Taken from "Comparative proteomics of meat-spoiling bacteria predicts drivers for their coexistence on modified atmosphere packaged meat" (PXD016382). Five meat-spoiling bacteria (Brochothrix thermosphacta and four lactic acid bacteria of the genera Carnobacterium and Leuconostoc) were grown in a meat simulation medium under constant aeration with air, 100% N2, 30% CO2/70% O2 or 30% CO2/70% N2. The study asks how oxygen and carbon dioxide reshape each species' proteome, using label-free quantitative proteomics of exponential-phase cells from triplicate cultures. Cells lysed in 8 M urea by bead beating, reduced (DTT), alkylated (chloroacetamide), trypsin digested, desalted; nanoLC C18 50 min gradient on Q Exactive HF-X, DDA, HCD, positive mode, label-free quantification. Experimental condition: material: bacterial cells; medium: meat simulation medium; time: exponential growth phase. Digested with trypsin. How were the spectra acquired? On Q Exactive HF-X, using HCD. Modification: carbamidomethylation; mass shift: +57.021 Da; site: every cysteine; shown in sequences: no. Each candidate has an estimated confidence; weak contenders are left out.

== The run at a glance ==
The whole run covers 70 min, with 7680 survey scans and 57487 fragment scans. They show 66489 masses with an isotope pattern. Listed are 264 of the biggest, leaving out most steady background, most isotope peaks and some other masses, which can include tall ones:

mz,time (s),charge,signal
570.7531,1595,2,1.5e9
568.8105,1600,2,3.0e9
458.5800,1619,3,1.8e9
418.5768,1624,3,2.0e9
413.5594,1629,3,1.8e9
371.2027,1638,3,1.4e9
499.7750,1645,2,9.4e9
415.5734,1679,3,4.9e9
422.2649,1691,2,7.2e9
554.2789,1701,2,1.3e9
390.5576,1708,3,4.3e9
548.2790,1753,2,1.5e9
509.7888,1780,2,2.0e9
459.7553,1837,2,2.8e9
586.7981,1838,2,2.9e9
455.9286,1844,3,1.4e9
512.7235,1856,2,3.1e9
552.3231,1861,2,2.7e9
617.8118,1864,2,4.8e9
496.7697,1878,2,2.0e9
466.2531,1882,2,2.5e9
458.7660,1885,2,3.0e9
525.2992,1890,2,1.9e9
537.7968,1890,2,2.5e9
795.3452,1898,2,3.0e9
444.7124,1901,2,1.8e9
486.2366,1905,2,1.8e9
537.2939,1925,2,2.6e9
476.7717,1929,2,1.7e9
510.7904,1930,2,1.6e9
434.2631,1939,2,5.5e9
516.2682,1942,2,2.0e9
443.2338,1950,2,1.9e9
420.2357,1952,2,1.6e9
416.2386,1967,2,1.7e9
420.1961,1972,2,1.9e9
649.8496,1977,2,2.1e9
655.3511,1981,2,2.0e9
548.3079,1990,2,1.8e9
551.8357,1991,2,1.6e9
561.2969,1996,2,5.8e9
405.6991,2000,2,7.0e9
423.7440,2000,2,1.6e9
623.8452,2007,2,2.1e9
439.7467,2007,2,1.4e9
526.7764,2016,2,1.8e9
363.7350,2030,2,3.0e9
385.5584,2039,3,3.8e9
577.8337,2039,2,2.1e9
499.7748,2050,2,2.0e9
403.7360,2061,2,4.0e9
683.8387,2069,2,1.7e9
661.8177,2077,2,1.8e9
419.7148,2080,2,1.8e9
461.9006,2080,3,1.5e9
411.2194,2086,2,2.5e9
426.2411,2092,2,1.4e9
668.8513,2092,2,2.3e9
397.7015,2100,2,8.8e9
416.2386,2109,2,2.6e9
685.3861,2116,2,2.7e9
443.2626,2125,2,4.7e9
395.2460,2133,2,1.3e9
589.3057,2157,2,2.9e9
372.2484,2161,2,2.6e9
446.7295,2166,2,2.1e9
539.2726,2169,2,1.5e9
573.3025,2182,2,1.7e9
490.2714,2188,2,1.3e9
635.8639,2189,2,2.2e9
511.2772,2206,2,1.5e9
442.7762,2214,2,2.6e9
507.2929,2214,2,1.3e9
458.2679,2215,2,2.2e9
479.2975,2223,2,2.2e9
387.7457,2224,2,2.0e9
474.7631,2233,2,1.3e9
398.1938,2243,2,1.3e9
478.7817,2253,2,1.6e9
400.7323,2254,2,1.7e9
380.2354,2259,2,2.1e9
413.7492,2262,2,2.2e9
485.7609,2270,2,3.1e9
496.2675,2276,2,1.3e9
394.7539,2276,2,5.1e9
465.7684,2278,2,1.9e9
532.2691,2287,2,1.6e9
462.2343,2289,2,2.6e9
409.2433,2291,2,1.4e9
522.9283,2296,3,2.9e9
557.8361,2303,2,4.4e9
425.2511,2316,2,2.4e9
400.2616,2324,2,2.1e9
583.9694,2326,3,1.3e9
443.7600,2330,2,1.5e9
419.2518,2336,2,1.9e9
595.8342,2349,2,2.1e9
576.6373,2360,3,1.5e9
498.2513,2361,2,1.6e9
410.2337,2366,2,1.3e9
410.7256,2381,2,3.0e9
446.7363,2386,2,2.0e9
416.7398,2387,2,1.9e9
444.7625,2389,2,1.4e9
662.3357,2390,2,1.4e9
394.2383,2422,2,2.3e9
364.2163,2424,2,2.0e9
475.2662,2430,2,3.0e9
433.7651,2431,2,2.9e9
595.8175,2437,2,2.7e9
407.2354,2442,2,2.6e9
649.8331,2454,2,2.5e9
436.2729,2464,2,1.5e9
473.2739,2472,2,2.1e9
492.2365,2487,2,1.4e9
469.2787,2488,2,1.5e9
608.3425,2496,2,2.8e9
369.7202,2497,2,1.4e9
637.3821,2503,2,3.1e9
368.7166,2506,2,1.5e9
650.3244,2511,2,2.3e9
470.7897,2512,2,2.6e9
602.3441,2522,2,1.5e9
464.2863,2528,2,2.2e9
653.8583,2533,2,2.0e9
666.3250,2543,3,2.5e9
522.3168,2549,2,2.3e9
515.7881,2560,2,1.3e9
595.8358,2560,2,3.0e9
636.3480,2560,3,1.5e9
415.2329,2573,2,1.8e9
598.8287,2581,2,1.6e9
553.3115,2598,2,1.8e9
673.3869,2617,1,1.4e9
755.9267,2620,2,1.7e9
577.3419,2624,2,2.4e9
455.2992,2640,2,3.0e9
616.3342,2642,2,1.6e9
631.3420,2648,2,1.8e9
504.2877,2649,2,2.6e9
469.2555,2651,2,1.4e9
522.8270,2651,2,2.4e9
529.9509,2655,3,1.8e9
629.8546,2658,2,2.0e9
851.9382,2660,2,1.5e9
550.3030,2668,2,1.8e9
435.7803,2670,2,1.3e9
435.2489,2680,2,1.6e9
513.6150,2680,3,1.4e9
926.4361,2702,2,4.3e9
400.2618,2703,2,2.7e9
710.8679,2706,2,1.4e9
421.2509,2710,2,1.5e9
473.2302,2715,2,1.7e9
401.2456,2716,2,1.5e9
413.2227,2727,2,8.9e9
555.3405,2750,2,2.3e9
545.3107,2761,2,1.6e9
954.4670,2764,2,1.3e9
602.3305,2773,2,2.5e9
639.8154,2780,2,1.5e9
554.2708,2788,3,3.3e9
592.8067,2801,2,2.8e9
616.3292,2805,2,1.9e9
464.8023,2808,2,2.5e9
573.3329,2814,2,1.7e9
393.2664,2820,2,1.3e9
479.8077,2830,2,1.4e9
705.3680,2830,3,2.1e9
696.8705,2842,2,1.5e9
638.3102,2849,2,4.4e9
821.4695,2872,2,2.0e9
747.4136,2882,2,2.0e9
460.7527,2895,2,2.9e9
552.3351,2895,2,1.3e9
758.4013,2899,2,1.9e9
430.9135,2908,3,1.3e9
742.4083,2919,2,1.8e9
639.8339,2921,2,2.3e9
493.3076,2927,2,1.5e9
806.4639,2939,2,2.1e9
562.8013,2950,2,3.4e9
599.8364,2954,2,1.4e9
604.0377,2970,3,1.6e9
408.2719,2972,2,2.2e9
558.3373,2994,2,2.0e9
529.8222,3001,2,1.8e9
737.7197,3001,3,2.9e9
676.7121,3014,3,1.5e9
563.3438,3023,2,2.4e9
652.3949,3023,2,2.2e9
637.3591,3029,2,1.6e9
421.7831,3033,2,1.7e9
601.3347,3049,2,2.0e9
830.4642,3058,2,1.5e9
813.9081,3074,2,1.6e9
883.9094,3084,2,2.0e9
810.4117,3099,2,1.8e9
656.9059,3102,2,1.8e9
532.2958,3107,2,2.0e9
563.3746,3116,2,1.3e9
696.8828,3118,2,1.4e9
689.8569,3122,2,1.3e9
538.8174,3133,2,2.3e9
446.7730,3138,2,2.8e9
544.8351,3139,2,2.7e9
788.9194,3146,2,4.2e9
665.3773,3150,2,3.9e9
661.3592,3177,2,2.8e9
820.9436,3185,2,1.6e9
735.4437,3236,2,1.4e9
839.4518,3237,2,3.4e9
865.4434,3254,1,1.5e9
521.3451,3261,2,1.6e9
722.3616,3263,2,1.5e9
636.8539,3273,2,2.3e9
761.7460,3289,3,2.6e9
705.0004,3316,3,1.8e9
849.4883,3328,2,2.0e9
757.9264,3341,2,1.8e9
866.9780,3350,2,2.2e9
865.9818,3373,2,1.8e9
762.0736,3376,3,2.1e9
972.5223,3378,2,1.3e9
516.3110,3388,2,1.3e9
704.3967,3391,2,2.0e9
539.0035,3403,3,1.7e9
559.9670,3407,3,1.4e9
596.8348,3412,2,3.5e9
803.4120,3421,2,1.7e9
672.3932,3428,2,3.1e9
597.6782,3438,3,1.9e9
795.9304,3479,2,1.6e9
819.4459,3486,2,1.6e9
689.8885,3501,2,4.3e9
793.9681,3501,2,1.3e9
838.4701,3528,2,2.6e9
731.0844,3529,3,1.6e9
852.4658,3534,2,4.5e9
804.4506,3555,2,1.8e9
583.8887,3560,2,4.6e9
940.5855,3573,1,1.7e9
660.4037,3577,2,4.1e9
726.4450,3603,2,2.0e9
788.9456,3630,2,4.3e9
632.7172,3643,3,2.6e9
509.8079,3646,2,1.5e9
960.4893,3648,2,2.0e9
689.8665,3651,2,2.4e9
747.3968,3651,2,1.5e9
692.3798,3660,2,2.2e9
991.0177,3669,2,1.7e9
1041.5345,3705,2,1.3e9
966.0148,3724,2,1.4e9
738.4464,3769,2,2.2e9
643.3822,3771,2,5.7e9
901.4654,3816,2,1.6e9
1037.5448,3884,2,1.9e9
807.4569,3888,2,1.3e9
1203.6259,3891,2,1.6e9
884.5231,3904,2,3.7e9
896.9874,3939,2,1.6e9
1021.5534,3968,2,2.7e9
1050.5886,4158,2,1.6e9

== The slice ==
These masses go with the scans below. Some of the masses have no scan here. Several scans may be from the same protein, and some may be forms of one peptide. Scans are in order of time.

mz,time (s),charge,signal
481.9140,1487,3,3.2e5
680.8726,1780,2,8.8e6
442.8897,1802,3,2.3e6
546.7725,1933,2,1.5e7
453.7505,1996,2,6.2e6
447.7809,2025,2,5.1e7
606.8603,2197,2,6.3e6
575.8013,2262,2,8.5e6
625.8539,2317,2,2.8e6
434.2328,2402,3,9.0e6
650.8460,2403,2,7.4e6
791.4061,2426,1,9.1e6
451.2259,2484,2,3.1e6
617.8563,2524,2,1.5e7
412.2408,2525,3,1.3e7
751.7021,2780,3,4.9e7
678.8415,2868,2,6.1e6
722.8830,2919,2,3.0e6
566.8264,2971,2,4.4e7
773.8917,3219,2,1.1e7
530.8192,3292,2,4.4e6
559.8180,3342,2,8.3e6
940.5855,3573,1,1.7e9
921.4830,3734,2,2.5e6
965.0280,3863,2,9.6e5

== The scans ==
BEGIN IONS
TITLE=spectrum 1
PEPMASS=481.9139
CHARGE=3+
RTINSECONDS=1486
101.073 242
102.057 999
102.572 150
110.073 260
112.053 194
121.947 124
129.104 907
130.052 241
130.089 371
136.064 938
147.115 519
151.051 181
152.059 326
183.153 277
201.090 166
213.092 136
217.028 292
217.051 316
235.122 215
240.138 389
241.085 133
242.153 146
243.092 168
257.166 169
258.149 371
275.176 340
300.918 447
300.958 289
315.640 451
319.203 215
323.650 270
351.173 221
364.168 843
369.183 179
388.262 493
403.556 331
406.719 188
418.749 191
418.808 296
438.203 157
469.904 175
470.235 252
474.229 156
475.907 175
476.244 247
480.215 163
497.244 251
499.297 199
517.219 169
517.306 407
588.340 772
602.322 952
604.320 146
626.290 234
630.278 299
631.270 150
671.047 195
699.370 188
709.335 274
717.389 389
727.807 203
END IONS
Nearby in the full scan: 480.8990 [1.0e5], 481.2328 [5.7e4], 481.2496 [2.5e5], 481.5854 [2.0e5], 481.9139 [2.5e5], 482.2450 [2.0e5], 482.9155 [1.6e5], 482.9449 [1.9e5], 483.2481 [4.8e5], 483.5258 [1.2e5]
Top candidate: E[Dehydrated]KEQETEAEIQK
How sure: toss-up
Next best: EKE[Dehydrated]QETEAEIQK - long shot; EKEQET[Dehydrated]EAEIQK - long shot; EKEQE[Dehydrated]TEAEIQK - long shot
The doubt is over which residue is modified.
From: histidine kinase (walK, A0A1D2K437)
Explained peaks (top candidate): 102.057 is immonium E, 129.104 is y1-H2O, 364.168 is b6++, 588.340 is y5, 147.115 is y1, 388.262 is y3, 517.306 is y4, 240.138 is b2, 717.389 is y6, 130.089 is y1-NH3, 258.149 is y2-NH3, 275.176 is y2, 497.244 is b4, 476.244 is precursor-H2O+++ iso1, 101.073 is immonium Q, 626.290 is b5, 351.173 is b3-H2O, 499.297 is y4-H2O, 699.370 is y6-H2O, 369.183 is b3, 475.907 is precursor-H2O+++, 257.166 is y2-H2O, 480.215 is b4-NH3

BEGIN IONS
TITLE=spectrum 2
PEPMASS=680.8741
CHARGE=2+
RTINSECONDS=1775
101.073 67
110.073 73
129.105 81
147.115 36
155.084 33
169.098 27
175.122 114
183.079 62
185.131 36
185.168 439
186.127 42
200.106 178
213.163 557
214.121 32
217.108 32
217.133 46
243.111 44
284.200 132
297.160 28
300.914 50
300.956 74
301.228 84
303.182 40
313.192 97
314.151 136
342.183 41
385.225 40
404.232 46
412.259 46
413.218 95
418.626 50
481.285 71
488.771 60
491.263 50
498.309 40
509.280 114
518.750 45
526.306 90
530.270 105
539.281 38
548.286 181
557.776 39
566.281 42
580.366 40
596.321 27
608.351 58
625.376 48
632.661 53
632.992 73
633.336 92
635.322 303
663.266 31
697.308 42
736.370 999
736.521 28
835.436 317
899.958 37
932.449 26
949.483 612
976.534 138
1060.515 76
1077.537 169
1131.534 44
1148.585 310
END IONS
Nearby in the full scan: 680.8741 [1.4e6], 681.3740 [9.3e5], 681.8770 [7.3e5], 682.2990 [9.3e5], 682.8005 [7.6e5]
Top candidate: VLAQNVTSGSTQR
How sure: near certain
From: 3'-5' exonuclease DinG (dinG, A0A1D2LZY0)
Explained peaks: 736.370 is y7, 949.483 is y9, 213.163 is b2, 185.168 is a2, 835.436 is y8, 1148.585 is y11, 635.322 is y6, 548.286 is y5, 200.106 is internal AQ, 1077.537 is y10, 314.151 is internal AQN, 284.200 is b3, 509.280 is b5-NH3, 175.122 is y1, 530.270 is y5-H2O, 313.192 is internal LAQ, 413.218 is internal AQNV, 526.306 is b5, 1060.515 is y10-NH3, 101.073 is immonium Q, 608.351 is b6-NH3, 491.263 is y4, 625.376 is b6, 412.259 is b4, 404.232 is y3, 243.111 is internal QN, 566.281 is y11-NH3++, 186.127 is internal NV-CO, 342.183 is internal QNV, 303.182 is y2, 498.309 is a5, 539.281 is y10++, 185.131 is internal LA, 214.121 is internal NV, 932.449 is y9-NH3

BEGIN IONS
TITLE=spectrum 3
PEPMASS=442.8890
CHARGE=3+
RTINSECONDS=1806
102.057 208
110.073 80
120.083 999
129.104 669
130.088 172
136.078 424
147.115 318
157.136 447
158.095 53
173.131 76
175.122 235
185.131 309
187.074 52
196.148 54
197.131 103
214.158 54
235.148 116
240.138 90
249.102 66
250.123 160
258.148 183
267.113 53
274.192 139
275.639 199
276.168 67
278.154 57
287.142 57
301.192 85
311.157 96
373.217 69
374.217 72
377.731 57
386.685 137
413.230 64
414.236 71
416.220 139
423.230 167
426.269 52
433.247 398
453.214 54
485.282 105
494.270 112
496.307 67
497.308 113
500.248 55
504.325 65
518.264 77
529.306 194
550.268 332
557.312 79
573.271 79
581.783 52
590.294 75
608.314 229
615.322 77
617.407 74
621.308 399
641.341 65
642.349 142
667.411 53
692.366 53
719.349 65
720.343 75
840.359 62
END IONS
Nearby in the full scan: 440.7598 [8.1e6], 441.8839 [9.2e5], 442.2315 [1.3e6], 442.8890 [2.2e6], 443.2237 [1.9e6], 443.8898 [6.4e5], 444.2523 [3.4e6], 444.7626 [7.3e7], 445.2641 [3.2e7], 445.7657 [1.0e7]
Top candidate: FKEQGENAFEK
How sure: near certain
From: 3'-5' exonuclease DinG (dinG, A0A1D2LZY0)
Explained peaks: 120.083 is immonium F, 129.104 is y1-H2O, 147.115 is y1, 608.314 is y5, 102.057 is immonium E, 258.148 is y2-H2O, 130.088 is y1-NH3, 423.230 is y3, 494.270 is y4, 573.271 is b5-NH3, 590.294 is b5, 719.349 is b6, 287.142 is b5-NH3++, 453.214 is y8-NH3++, 581.783 is y10-NH3++

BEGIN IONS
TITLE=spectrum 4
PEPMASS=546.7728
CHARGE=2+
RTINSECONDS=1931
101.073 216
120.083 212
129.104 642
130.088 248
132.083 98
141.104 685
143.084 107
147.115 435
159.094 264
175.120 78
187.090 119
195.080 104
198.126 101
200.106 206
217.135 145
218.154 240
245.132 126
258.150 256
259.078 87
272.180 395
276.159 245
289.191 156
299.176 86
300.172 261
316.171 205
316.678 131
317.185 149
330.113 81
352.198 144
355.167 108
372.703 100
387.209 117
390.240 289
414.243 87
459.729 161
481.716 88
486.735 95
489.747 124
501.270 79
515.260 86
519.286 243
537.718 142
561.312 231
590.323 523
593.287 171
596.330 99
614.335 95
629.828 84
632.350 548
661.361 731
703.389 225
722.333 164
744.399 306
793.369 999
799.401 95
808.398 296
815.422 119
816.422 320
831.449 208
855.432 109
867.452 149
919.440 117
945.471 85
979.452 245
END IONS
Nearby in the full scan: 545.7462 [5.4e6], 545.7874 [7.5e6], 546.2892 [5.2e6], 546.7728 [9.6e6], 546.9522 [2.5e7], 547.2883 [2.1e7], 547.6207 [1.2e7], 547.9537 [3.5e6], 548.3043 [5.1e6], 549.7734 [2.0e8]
Top candidate: IWAESTEEK
How sure: near certain
From: histidine kinase (walK, A0A1D2K437)
Explained peaks: 793.369 is y7, 129.104 is y1-H2O, 147.115 is y1, 272.180 is a2, 159.094 is immonium W, 300.172 is b2, 258.150 is y2-H2O, 130.088 is y1-NH3, 276.159 is y2, 979.452 is y8, 593.287 is y5, 722.333 is y6, 481.716 is y8-NH3++

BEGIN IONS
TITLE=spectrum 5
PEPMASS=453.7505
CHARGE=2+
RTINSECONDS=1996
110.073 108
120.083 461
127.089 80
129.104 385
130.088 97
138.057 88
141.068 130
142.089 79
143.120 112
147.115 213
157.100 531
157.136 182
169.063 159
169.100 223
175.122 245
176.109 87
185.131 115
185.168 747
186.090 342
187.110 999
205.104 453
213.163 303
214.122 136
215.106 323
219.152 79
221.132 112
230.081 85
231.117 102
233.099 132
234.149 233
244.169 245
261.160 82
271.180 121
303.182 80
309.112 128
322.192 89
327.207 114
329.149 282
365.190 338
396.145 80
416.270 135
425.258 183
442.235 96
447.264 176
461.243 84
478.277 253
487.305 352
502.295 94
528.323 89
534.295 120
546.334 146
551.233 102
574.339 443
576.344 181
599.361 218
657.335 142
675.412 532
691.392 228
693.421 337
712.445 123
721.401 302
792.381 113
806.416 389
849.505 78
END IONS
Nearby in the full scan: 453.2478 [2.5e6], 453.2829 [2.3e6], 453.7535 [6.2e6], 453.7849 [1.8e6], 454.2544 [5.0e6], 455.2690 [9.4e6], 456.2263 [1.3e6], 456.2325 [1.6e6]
Top candidate: ANFSAIQR
How sure: very likely
From: histidine kinase (walK, A0A1D2K437)
Explained peaks: 120.083 is immonium F, 574.339 is y5, 487.305 is y4, 186.090 is b2, 175.122 is y1, 169.063 is b2-NH3, 416.270 is y3, 303.182 is y2
Probable co-eluting peptide: VDNVIMSK/2 at m/z 453.24, with 147.115 is y1, 215.106 is b2, 234.149 is y2, 329.149 is b3, 365.190 is y3, 478.277 is y4, 691.392 is y6, 806.416 is y7

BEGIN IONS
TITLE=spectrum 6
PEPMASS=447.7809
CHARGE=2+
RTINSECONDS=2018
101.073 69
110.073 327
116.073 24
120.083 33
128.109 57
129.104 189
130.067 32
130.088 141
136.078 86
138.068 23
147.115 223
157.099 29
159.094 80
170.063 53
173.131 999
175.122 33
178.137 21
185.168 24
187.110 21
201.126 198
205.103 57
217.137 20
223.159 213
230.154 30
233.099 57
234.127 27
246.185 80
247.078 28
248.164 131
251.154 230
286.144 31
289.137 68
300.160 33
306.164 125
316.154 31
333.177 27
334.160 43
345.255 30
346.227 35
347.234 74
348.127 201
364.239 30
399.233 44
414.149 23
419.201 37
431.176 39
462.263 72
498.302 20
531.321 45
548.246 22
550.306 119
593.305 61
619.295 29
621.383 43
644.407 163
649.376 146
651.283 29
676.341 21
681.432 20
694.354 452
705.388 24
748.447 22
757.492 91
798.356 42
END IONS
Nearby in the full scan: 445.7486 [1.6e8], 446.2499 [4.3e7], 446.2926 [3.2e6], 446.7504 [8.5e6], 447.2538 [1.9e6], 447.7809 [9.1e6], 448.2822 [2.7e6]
Top candidate: HLIGEVVK
How sure: near certain
From: Nucleoside diphosphate kinase (ndk, A0A2X0RLA0)
Explained peaks: 110.073 is immonium H, 251.154 is b2, 147.115 is y1, 223.159 is a2, 129.104 is y1-H2O, 644.407 is y6, 649.376 is b6, 130.088 is y1-NH3, 550.306 is b5, 757.492 is y7, 246.185 is y2, 531.321 is y5, 621.383 is a6, 346.227 is b3-H2O, 300.160 is internal IGE, 286.144 is internal GEV, 364.239 is b3, 345.255 is y3, 748.447 is b7

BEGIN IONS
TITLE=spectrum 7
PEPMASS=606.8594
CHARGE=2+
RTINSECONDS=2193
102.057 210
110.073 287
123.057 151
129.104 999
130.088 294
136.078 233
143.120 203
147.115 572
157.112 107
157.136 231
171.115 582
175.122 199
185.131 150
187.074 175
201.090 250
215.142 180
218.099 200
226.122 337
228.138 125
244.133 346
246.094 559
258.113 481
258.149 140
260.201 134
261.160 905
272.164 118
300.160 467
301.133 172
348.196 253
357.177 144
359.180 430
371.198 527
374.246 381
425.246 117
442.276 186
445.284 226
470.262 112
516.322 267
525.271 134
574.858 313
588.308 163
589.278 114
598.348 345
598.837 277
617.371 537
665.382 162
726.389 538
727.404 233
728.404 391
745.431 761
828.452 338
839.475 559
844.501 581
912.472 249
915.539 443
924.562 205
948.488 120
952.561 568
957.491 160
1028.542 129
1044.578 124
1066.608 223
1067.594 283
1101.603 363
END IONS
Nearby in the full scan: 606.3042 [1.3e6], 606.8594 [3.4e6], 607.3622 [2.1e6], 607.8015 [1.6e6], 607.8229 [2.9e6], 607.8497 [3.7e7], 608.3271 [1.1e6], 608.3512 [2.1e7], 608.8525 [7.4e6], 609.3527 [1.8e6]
Top candidate: RPIETEILNK
How sure: very likely
From: 3'-5' exonuclease DinG (dinG, A0A1D2LZY0)
Explained peaks: 129.104 is y1-H2O, 261.160 is y2, 147.115 is y1, 952.561 is b8, 839.475 is b7, 726.389 is b6, 374.246 is y3, 244.133 is y2-NH3, 598.348 is precursor-NH3++, 828.452 is y7-H2O, 130.088 is y1-NH3, 1066.608 is b9, 102.057 is immonium E, 924.562 is a8
Probable co-eluting peptide: LGEAVQTAALNK/2 at m/z 607.85, with 171.115 is b2, 300.160 is b3, 371.198 is b4, 445.284 is y4, 516.322 is y5, 617.371 is y6, 745.431 is y7, 844.501 is y8, 915.539 is y9, 1044.578 is y10, 1101.603 is y11

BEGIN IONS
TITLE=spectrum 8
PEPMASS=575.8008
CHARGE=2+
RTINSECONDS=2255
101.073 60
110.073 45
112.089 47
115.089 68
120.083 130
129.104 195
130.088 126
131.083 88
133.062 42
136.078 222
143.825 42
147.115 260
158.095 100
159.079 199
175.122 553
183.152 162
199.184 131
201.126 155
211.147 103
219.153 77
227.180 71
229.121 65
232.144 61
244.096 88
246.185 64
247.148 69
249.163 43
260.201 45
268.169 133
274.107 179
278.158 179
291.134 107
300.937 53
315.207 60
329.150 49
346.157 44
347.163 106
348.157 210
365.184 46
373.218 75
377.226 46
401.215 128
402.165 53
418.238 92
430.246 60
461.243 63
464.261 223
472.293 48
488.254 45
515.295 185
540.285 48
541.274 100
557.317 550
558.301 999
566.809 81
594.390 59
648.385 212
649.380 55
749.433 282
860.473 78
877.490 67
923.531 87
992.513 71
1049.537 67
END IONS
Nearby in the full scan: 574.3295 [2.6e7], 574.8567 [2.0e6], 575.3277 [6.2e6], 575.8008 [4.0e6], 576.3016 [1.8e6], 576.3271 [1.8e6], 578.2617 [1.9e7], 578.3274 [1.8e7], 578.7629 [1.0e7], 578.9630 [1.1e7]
Top candidate: no peptide assigned

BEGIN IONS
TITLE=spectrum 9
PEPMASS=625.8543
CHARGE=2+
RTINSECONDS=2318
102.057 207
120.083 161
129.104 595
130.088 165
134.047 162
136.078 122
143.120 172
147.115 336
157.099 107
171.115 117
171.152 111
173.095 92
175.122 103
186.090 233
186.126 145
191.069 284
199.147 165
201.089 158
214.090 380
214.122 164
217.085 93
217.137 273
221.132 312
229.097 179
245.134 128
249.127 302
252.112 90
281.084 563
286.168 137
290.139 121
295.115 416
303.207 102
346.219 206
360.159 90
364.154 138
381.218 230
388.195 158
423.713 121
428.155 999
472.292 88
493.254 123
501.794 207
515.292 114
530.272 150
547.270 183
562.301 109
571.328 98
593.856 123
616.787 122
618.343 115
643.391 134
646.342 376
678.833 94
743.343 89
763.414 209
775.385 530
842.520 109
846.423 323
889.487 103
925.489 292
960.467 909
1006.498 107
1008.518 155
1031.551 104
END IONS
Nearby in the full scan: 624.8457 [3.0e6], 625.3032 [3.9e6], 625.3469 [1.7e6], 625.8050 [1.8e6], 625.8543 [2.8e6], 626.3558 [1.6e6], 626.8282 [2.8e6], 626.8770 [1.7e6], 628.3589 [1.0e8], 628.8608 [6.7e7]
Top candidate: TFIM[Oxidation]VKPDGVK
How sure: very likely
From: Nucleoside diphosphate kinase (ndk, A0A2X0RLA0)
Explained peaks: 129.104 is y1-H2O, 147.115 is y1, 221.132 is a2, 249.127 is b2, 501.794 is y9++, 130.088 is y1-NH3, 120.083 is immonium F, 643.391 is y6, 593.856 is precursor-CH4SO++, 515.292 is y5, 889.487 is y8, 303.207 is y3

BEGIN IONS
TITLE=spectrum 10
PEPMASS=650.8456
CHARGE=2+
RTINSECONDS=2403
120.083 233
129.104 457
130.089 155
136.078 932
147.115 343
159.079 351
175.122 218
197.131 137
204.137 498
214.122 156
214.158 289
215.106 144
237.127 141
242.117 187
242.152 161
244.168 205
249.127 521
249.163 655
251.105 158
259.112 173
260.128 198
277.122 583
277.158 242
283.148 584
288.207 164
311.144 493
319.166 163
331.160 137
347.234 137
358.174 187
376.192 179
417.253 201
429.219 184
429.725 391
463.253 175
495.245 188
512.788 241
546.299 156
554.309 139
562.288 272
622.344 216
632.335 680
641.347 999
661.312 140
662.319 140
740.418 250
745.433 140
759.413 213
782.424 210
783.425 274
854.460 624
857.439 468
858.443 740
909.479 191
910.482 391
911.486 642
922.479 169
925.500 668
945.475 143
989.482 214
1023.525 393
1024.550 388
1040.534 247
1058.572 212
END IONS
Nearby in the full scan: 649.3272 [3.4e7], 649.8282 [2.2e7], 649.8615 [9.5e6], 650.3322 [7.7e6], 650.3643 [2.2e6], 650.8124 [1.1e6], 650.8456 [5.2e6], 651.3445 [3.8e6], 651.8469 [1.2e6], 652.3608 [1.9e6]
Top candidate: EFVANVSHELR
How sure: near certain
From: histidine kinase (walK, A0A1D2K437)
Explained peaks: 641.347 is y5, 925.500 is y8, 854.460 is y7, 277.122 is b2, 249.127 is a2, 740.418 is y6, 512.788 is y9++, 120.083 is immonium F, 175.122 is y1, 417.253 is y3, 429.219 is b4-H2O, 376.192 is b3, 463.253 is y8++, 259.112 is b2-H2O, 288.207 is y2, 554.309 is y4

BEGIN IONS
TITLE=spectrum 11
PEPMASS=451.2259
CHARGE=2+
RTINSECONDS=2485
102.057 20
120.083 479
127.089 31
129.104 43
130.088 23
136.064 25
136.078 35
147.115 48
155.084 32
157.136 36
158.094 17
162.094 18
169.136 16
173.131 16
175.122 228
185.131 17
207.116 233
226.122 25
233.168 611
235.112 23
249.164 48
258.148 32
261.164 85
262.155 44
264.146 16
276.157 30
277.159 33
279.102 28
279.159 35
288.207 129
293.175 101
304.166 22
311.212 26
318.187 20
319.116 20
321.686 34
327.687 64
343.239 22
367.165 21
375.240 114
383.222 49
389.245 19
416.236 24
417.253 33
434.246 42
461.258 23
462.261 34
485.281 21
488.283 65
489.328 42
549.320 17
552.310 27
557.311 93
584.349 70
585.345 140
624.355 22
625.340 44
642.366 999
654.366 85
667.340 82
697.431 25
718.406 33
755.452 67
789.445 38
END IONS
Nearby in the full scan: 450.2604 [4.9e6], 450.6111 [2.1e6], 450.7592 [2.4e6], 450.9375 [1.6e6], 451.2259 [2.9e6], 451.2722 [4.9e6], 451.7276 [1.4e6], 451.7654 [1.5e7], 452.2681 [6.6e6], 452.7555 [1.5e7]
Top candidate: SFDYLEK
How sure: near certain
From: 3'-5' exonuclease DinG (dinG, A0A1D2LZY0)
Explained peaks: 120.083 is immonium F, 207.116 is a2, 667.340 is y5, 147.115 is y1, 129.104 is y1-H2O, 136.078 is immonium Y, 258.148 is y2-H2O, 276.157 is y2, 552.310 is y4, 235.112 is b2, 130.088 is y1-NH3, 102.057 is immonium E, 389.245 is y3
Probable co-eluting peptide: KQIDVIPPGDIR/3 at m/z 450.94, with 175.122 is y1, 288.207 is y2, 485.281 is b4, 557.311 is y5, 584.349 is b5, 654.366 is y6, 697.431 is b6

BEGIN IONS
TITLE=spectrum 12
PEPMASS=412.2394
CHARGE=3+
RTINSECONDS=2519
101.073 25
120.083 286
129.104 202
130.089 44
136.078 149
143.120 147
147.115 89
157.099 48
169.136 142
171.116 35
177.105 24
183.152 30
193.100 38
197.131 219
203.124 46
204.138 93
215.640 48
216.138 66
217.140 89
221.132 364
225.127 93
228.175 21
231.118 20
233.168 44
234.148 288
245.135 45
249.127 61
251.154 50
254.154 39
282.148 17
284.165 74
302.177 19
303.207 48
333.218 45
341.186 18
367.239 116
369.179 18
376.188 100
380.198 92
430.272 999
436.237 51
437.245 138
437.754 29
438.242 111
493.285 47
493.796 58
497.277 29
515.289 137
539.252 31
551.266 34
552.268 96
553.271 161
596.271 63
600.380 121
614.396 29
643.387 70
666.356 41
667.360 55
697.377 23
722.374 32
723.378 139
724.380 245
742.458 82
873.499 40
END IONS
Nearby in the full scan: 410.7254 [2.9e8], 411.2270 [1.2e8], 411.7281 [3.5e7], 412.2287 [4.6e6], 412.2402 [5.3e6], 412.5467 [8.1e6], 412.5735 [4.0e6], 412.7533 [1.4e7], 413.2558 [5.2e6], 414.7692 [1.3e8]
Against scan 9, the neutral mass is about 16.00 Da lighter. Shared peaks include scan 9's b2, y1, y3, y5 and y6. Moved by the same mass, divided by the ion's charge: scan 9's y8 to 873.499, y9++ to 493.796.
Top candidate: TFIMVKPDGVK
How sure: near certain
From: Nucleoside diphosphate kinase (ndk, A0A2X0RLA0)
Explained peaks: 221.132 is a2, 120.083 is immonium F, 129.104 is y1-H2O, 515.289 is y5, 147.115 is y1, 742.458 is y7, 643.387 is y6, 249.127 is b2, 493.796 is y9++, 303.207 is y3, 130.089 is y1-NH3, 873.499 is y8, 497.277 is y5-H2O, 228.175 is y2-H2O, 231.118 is b2-H2O, 369.179 is internal PDGV, 341.186 is internal KPD
Probable co-eluting peptide: LHELFGYGDGK/3 at m/z 412.55, with 204.138 is y2, 251.154 is b2, 376.188 is y4, 380.198 is b3, 493.285 is b4, 539.252 is y5, 697.377 is b6

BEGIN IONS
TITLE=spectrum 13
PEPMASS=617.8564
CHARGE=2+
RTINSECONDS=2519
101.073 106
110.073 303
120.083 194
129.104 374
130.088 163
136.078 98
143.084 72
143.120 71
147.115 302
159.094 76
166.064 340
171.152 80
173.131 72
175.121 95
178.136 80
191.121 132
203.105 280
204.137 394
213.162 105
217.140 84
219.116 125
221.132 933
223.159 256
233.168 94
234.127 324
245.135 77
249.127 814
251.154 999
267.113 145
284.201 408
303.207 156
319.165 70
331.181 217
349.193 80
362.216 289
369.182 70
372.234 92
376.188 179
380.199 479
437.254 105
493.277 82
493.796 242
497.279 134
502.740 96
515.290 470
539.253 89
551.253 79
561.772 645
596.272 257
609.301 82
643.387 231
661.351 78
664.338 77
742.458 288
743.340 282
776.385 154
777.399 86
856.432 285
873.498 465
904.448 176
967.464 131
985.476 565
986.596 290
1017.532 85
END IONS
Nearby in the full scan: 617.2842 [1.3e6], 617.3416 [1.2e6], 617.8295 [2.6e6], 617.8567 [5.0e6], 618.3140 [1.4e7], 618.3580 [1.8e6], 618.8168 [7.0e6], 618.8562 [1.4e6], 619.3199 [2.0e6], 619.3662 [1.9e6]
Same neutral mass as scan 12, at another charge and at about the same time. The peaks in common include scan 12's b2, y1, y3, y5, y6, y7, y8 and y9++.
Top candidate: TFIMVKPDGVK
How sure: near certain
From: Nucleoside diphosphate kinase (ndk, A0A2X0RLA0)
Explained peaks: 221.132 is a2, 249.127 is b2, 515.290 is y5, 873.498 is y8, 129.104 is y1-H2O, 147.115 is y1, 362.216 is b3, 742.458 is y7, 493.796 is y9++, 643.387 is y6, 120.083 is immonium F, 130.088 is y1-NH3, 303.207 is y3, 497.279 is y5-H2O, 437.254 is y8++, 369.182 is internal PDGV
Probable co-eluting peptide: LHELFGYGDGK/2 at m/z 618.31, with 204.137 is y2, 251.154 is b2, 319.165 is y3, 376.188 is y4, 380.199 is b3, 539.253 is y5, 596.272 is y6, 856.432 is y8, 985.476 is y9

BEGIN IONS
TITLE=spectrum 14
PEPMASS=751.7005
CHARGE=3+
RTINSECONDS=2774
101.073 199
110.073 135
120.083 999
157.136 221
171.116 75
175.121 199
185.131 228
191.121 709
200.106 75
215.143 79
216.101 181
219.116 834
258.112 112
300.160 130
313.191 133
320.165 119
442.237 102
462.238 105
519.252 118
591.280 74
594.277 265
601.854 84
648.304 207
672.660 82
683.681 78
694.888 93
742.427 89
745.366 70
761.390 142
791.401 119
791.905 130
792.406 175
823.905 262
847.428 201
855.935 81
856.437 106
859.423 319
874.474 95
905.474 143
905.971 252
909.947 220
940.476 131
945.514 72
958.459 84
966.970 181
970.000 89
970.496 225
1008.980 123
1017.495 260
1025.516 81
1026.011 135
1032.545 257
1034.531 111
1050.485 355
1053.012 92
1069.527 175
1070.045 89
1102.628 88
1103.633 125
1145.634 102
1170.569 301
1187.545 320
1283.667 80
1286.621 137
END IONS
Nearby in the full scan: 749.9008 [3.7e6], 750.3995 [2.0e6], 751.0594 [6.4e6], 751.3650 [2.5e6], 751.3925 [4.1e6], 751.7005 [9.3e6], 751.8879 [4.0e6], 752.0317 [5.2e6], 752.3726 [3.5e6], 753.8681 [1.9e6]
Top candidate: FATNTAFNVVHGSDSLESAER as its M+1 isotope
How sure: very likely
From: a variant or close relative of Nucleoside diphosphate kinase (ndk, A0A2X0RLA0)
Explained peaks: 120.083 is immonium F, 219.116 is b2, 191.121 is a2, 1050.485 is y10, 1187.545 is y11, 859.423 is y16++, 594.277 is y11++, 823.905 is y15++, 1017.495 is y19++, 909.947 is y17++, 175.121 is y1, 216.101 is internal TN, 966.970 is y18++, 792.406 is y7 iso1, 1286.621 is y12, 110.073 is immonium H, 1008.980 is y19-NH3++, 320.165 is b3, 791.401 is y7, 462.238 is y4, 1053.012 is y20++, 958.459 is y18-NH3++, 591.280 is y5, 745.366 is precursor-H2O+++
Probable co-eluting peptide: LAQEVQGNEHISALIESEQR/3 at m/z 751.05, with 185.131 is b2, 313.191 is b3, 442.237 is b4, 648.304 is y5, 761.390 is y6, 874.474 is y7, 945.514 is y8, 1032.545 is y9, 1145.634 is y10

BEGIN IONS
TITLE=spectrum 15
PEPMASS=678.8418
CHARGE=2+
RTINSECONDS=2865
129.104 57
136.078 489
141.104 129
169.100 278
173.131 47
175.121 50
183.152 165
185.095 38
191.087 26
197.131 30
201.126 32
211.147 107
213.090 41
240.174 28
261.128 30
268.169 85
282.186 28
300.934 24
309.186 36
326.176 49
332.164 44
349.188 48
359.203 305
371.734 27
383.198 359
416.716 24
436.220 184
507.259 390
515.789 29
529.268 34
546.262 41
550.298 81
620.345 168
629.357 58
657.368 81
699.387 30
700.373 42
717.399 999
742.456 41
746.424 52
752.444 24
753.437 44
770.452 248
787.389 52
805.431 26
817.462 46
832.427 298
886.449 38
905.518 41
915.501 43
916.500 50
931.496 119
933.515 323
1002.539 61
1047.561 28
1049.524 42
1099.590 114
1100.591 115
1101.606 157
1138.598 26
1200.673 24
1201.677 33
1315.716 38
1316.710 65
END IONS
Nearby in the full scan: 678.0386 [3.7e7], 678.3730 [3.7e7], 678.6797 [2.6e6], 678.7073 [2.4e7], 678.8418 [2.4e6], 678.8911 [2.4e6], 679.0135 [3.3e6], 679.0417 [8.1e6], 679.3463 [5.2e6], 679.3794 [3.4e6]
Top candidate: SMSSFAGSLTNVR
How sure: very likely
From: histidine kinase (walK, A0A1D2K437)
Explained peaks: 746.424 is y7, 175.121 is y1, 817.462 is y8, 1138.598 is y11, 191.087 is a2

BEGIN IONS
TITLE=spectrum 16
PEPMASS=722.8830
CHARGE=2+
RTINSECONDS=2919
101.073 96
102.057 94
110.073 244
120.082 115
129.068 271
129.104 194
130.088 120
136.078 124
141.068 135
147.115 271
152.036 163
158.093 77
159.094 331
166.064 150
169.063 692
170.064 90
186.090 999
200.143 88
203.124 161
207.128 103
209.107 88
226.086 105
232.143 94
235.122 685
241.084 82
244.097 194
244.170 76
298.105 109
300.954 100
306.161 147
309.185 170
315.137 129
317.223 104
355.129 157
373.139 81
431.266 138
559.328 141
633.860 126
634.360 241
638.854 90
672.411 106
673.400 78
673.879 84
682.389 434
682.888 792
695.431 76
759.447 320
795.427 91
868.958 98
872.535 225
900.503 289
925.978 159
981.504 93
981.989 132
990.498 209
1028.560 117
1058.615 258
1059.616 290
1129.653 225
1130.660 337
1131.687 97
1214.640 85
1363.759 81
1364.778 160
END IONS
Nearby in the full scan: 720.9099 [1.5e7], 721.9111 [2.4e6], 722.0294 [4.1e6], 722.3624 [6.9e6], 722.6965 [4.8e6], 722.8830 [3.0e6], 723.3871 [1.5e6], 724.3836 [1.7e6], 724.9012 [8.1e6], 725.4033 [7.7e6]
Top candidate: MVWQGNDAVVIGR
How sure: toss-up
From: Nucleoside diphosphate kinase (ndk, A0A2X0RLA0), if the peptide is right
Explained peaks: 159.094 is immonium W, 900.503 is y9, 203.124 is a2, 1028.560 is y10, 232.143 is y2, 1214.640 is y11, 158.093 is y1-NH3

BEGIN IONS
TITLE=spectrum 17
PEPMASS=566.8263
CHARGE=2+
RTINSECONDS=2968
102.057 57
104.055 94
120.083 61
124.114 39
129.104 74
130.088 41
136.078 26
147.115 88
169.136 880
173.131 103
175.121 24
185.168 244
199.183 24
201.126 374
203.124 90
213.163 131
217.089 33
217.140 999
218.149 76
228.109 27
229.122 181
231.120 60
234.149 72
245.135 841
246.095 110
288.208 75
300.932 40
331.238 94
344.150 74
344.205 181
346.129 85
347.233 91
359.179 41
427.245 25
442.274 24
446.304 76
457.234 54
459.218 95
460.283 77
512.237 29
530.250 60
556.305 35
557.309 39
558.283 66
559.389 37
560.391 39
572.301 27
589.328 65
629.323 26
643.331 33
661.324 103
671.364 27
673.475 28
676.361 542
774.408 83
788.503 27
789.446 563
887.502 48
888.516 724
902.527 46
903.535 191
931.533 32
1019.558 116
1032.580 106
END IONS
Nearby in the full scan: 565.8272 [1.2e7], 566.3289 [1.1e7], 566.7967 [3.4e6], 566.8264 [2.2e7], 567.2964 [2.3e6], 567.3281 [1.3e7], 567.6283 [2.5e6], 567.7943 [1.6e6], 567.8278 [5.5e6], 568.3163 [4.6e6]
Top candidate: LMVISEELAK
How sure: near certain
From: Nucleoside diphosphate kinase (ndk, A0A2X0RLA0)
Explained peaks: 217.140 is a2, 245.135 is b2, 888.516 is y8, 789.446 is y7, 676.361 is y6, 201.126 is y2-NH3, 185.168 is internal VI-CO, 344.205 is b3, 213.163 is internal VI, 1019.558 is y9, 459.218 is internal ISEE, 331.238 is y3, 104.055 is immonium M, 203.124 is internal MV-CO, 147.115 is y1, 346.129 is internal SEE, 460.283 is y4, 129.104 is y1-H2O, 589.328 is y5, 231.120 is internal MV, 102.057 is immonium E, 130.088 is y1-NH3, 572.301 is y5-NH3, 442.274 is y4-H2O
Probable co-eluting peptide: VEDDLIVLSK/2 at m/z 565.83, with 229.122 is b2, 234.149 is y2, 344.150 is b3, 347.233 is y3, 446.304 is y4, 559.389 is y5, 902.527 is y8

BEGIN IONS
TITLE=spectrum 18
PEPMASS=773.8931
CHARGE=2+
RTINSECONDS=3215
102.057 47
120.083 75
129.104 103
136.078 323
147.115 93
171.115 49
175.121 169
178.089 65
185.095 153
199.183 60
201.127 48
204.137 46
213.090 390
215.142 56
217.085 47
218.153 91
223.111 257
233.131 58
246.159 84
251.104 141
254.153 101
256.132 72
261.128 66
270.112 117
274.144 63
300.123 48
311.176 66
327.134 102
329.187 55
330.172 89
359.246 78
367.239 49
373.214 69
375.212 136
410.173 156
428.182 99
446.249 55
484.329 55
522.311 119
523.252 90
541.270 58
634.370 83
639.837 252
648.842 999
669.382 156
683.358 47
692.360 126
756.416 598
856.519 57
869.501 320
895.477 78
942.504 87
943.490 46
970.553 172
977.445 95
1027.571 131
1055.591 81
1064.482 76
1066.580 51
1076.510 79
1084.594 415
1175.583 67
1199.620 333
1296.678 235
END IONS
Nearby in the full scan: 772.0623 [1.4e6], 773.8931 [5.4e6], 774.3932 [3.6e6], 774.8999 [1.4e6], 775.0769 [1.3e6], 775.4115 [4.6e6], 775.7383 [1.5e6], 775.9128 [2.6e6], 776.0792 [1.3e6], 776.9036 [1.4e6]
Top candidate: YSPDGGTISFYLAR
How sure: near certain
From: histidine kinase (walK, A0A1D2K437)
Explained peaks: 648.842 is y12++, 756.416 is y6, 1084.594 is y10, 213.090 is internal PD, 1199.620 is y11, 136.078 is immonium Y, 869.501 is y7, 223.111 is a2, 639.837 is y12-H2O++, 1296.678 is y12, 970.553 is y8, 175.121 is y1, 669.382 is y5, 185.095 is internal SP, 251.104 is b2, 1027.571 is y9, 692.360 is y13++, 522.311 is y4, 270.112 is internal PDG, 327.134 is internal PDGG, 428.182 is internal PDGGT, 246.159 is y2, 359.246 is y3, 120.083 is immonium F, 541.270 is internal PDGGTI, 215.142 is internal TI, 329.187 is internal GGTI, 1066.580 is y10-H2O, 300.123 is internal SPD, 201.127 is internal IS, 683.358 is y13-H2O++

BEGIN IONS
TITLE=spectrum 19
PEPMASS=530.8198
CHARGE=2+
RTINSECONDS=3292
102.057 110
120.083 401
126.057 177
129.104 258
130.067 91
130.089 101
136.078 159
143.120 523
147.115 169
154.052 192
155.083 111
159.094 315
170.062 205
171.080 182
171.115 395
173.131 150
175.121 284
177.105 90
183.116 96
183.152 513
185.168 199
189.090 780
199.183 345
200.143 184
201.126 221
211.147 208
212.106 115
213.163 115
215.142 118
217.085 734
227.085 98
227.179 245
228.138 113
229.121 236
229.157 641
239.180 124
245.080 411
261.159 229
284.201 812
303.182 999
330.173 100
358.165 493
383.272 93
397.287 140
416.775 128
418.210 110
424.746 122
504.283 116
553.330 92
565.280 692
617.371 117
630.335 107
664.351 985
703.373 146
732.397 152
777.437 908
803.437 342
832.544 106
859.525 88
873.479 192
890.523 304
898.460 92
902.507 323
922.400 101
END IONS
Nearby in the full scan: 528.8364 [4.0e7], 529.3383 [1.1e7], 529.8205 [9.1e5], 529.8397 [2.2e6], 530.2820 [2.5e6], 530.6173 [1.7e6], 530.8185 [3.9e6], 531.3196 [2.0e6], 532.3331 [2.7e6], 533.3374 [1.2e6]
Top candidate: GIILVFDQR
How sure: near certain
From: 3'-5' exonuclease DinG (dinG, A0A1D2LZY0)
Explained peaks: 303.182 is y2, 664.351 is y5, 777.437 is y6, 284.201 is b3, 565.280 is y4, 143.120 is a2, 120.083 is immonium F, 171.115 is b2, 890.523 is y7, 175.121 is y1, 397.287 is b4, 418.210 is y3
Probable co-eluting peptide: SEIDEIVADLKDNK/3 at m/z 530.28, with 147.115 is y1, 217.085 is b2, 261.159 is y2, 330.173 is b3, 504.283 is y4, 617.371 is y5, 732.397 is y6, 803.437 is y7, 902.507 is y8

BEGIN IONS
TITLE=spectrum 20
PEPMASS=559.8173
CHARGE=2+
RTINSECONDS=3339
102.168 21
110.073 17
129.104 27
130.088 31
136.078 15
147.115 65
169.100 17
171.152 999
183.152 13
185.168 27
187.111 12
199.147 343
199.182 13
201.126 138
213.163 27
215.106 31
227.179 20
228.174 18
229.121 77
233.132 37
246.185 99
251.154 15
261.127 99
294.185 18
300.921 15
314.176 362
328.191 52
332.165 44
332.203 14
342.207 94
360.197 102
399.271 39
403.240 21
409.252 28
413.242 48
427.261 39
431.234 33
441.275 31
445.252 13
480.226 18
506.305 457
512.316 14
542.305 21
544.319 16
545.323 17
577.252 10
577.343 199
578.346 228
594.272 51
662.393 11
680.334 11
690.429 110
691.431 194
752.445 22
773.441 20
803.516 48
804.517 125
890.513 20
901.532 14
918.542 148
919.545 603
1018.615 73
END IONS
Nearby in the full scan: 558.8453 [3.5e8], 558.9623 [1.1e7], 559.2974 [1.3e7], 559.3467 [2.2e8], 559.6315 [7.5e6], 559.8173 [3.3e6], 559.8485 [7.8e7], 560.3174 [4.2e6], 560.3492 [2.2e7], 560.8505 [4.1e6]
Top candidate: DIDITPGIFK
How sure: toss-up
From: Na+/H+ antiporter subunit E (BTBSAS_220010, A0A1D2KGA4), if the peptide is right
Explained peaks: 201.126 is a2, 229.121 is b2, 147.115 is y1, 130.088 is y1-NH3, 129.104 is y1-H2O, 890.513 is y8, 294.185 is y2, 544.319 is y5-NH3, 662.393 is y6
Probable co-eluting peptide: VVDLLAPYVK/2 at m/z 558.85, with 199.147 is b2, 246.185 is y2, 314.176 is b3, 409.252 is y3, 427.261 is b4, 506.305 is y4, 577.343 is y5, 690.429 is y6, 803.516 is y7, 918.542 is y8

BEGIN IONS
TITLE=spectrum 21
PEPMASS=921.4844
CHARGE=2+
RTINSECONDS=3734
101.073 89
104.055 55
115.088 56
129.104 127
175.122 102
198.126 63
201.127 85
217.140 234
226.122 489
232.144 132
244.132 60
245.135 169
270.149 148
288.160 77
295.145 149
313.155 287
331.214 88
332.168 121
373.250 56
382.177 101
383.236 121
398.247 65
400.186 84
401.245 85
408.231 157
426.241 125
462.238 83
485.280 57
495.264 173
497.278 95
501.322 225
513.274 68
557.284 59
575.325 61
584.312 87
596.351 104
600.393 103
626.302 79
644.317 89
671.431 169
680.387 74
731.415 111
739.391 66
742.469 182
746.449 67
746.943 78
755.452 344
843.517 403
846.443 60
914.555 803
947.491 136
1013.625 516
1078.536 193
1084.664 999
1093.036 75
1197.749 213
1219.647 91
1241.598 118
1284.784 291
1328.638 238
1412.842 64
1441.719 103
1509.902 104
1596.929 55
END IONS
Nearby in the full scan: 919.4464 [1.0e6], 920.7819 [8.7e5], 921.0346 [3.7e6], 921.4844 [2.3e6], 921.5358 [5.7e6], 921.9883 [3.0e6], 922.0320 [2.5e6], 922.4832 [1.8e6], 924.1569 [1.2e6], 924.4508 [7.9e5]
Top candidate: LSSILSYMTDGVIATDR
How sure: near certain
From: histidine kinase (walK, A0A1D2K437)
Explained peaks: 1328.638 is y12, 1078.536 is y10, 270.149 is b3-H2O, 947.491 is y9, 383.236 is b4-H2O, 1241.598 is y11, 731.415 is y7, 1441.719 is y13, 175.122 is y1, 201.127 is b2, 401.245 is b4, 462.238 is y4, 288.160 is b3, 575.325 is y5, 846.443 is y8, 373.250 is a4, 104.055 is immonium M
Probable co-eluting peptide: MISPQSIAVATAAVGLVGR/2 at m/z 921.03, with 232.144 is y2, 245.135 is b2, 331.214 is y3, 332.168 is b3, 501.322 is y5, 557.284 is b5, 600.393 is y6, 644.317 is b6, 671.431 is y7, 742.469 is y8, 843.517 is y9, 914.555 is y10, 1013.625 is y11, 1084.664 is y12, 1197.749 is y13, 1284.784 is y14, 1412.842 is y15, 1509.902 is y16, 1596.929 is y17

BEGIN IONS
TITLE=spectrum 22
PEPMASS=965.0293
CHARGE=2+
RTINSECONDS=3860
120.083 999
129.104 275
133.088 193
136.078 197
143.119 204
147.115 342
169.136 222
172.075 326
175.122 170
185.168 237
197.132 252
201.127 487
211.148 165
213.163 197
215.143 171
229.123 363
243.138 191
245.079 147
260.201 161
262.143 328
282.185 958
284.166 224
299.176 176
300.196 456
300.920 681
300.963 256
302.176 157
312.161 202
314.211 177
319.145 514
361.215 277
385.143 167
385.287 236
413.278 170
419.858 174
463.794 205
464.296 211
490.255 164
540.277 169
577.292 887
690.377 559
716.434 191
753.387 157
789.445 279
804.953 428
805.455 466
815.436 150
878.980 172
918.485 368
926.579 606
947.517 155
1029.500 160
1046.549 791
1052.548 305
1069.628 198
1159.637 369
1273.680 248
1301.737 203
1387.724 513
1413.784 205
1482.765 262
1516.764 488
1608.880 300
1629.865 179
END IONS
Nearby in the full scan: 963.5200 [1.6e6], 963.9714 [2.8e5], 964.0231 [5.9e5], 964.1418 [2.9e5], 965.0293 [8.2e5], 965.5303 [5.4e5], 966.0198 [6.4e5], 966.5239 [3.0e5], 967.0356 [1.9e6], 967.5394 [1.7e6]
Top candidate: VSLLENNIQEVISEVDK
How sure: near certain
From: histidine kinase (walK, A0A1D2K437)
Explained peaks: 282.185 is b3-H2O, 577.292 is y5, 1046.549 is y9, 690.377 is y6, 1387.724 is y12, 1516.764 is y13, 300.196 is b3, 1159.637 is y10, 918.485 is y8, 147.115 is y1, 262.143 is y2, 789.445 is y7, 361.215 is y3, 129.104 is y1-H2O, 1273.680 is y11, 385.287 is a4, 1629.865 is y14, 314.211 is internal SLL, 413.278 is b4, 490.255 is y4, 753.387 is b7-NH3, 815.436 is y14++

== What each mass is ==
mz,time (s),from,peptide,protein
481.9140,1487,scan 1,E[Dehydrated]KEQETEAEIQK (site uncertain),walK
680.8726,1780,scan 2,VLAQNVTSGSTQR,dinG
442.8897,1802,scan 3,FKEQGENAFEK,dinG
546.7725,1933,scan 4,IWAESTEEK,walK
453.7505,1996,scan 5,ANFSAIQR,walK
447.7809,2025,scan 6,HLIGEVVK,ndk
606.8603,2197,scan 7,RPIETEILNK,dinG
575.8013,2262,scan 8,unassigned,-
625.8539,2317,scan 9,TFIM[Oxidation]VKPDGVK,ndk
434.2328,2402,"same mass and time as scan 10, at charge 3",EFVANVSHELR,walK
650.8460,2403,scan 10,EFVANVSHELR,walK
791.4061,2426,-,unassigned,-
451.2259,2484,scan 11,SFDYLEK,dinG
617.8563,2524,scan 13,TFIMVKPDGVK,ndk
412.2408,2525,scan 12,TFIMVKPDGVK,ndk
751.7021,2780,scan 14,FATNTAFNVVHGSDSLESAER as its M+1 isotope,a variant or close relative of ndk
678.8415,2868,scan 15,SMSSFAGSLTNVR,walK
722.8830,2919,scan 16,MVWQGNDAVVIGR (uncertain),"ndk, if the peptide is right"
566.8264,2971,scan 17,LMVISEELAK,ndk
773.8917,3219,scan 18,YSPDGGTISFYLAR,walK
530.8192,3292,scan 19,GIILVFDQR,dinG
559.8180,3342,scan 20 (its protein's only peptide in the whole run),DIDITPGIFK (uncertain),"Na+/H+ antiporter subunit E (A0A1D2KGA4), if the peptide is right (rests on one peptide)"
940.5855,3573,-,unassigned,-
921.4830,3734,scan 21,LSSILSYMTDGVIATDR,walK
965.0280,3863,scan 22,VSLLENNIQEVISEVDK,walK

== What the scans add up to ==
- Scans 1, 4, 5, 10, 15, 18, 21 and 22: 8 peptides of histidine kinase (walK, A0A1D2K437). These scans cover residues 53-69, 77-101, 274-290, 354-361, 388-398, 516-529 and 589-597 of its 619 residues.
- Scans 2, 3, 7, 11 and 19: 5 peptides of 3'-5' exonuclease DinG (dinG, A0A1D2LZY0). These scans cover residues 225-234, 681-687, 777-789, 844-854 and 879-887 of its 930 residues.
- Scans 6, 9, 12, 13, 14 and 17: 4 peptides of Nucleoside diphosphate kinase (ndk, A0A2X0RLA0) or of its close relatives. Scan 16 may belong here too.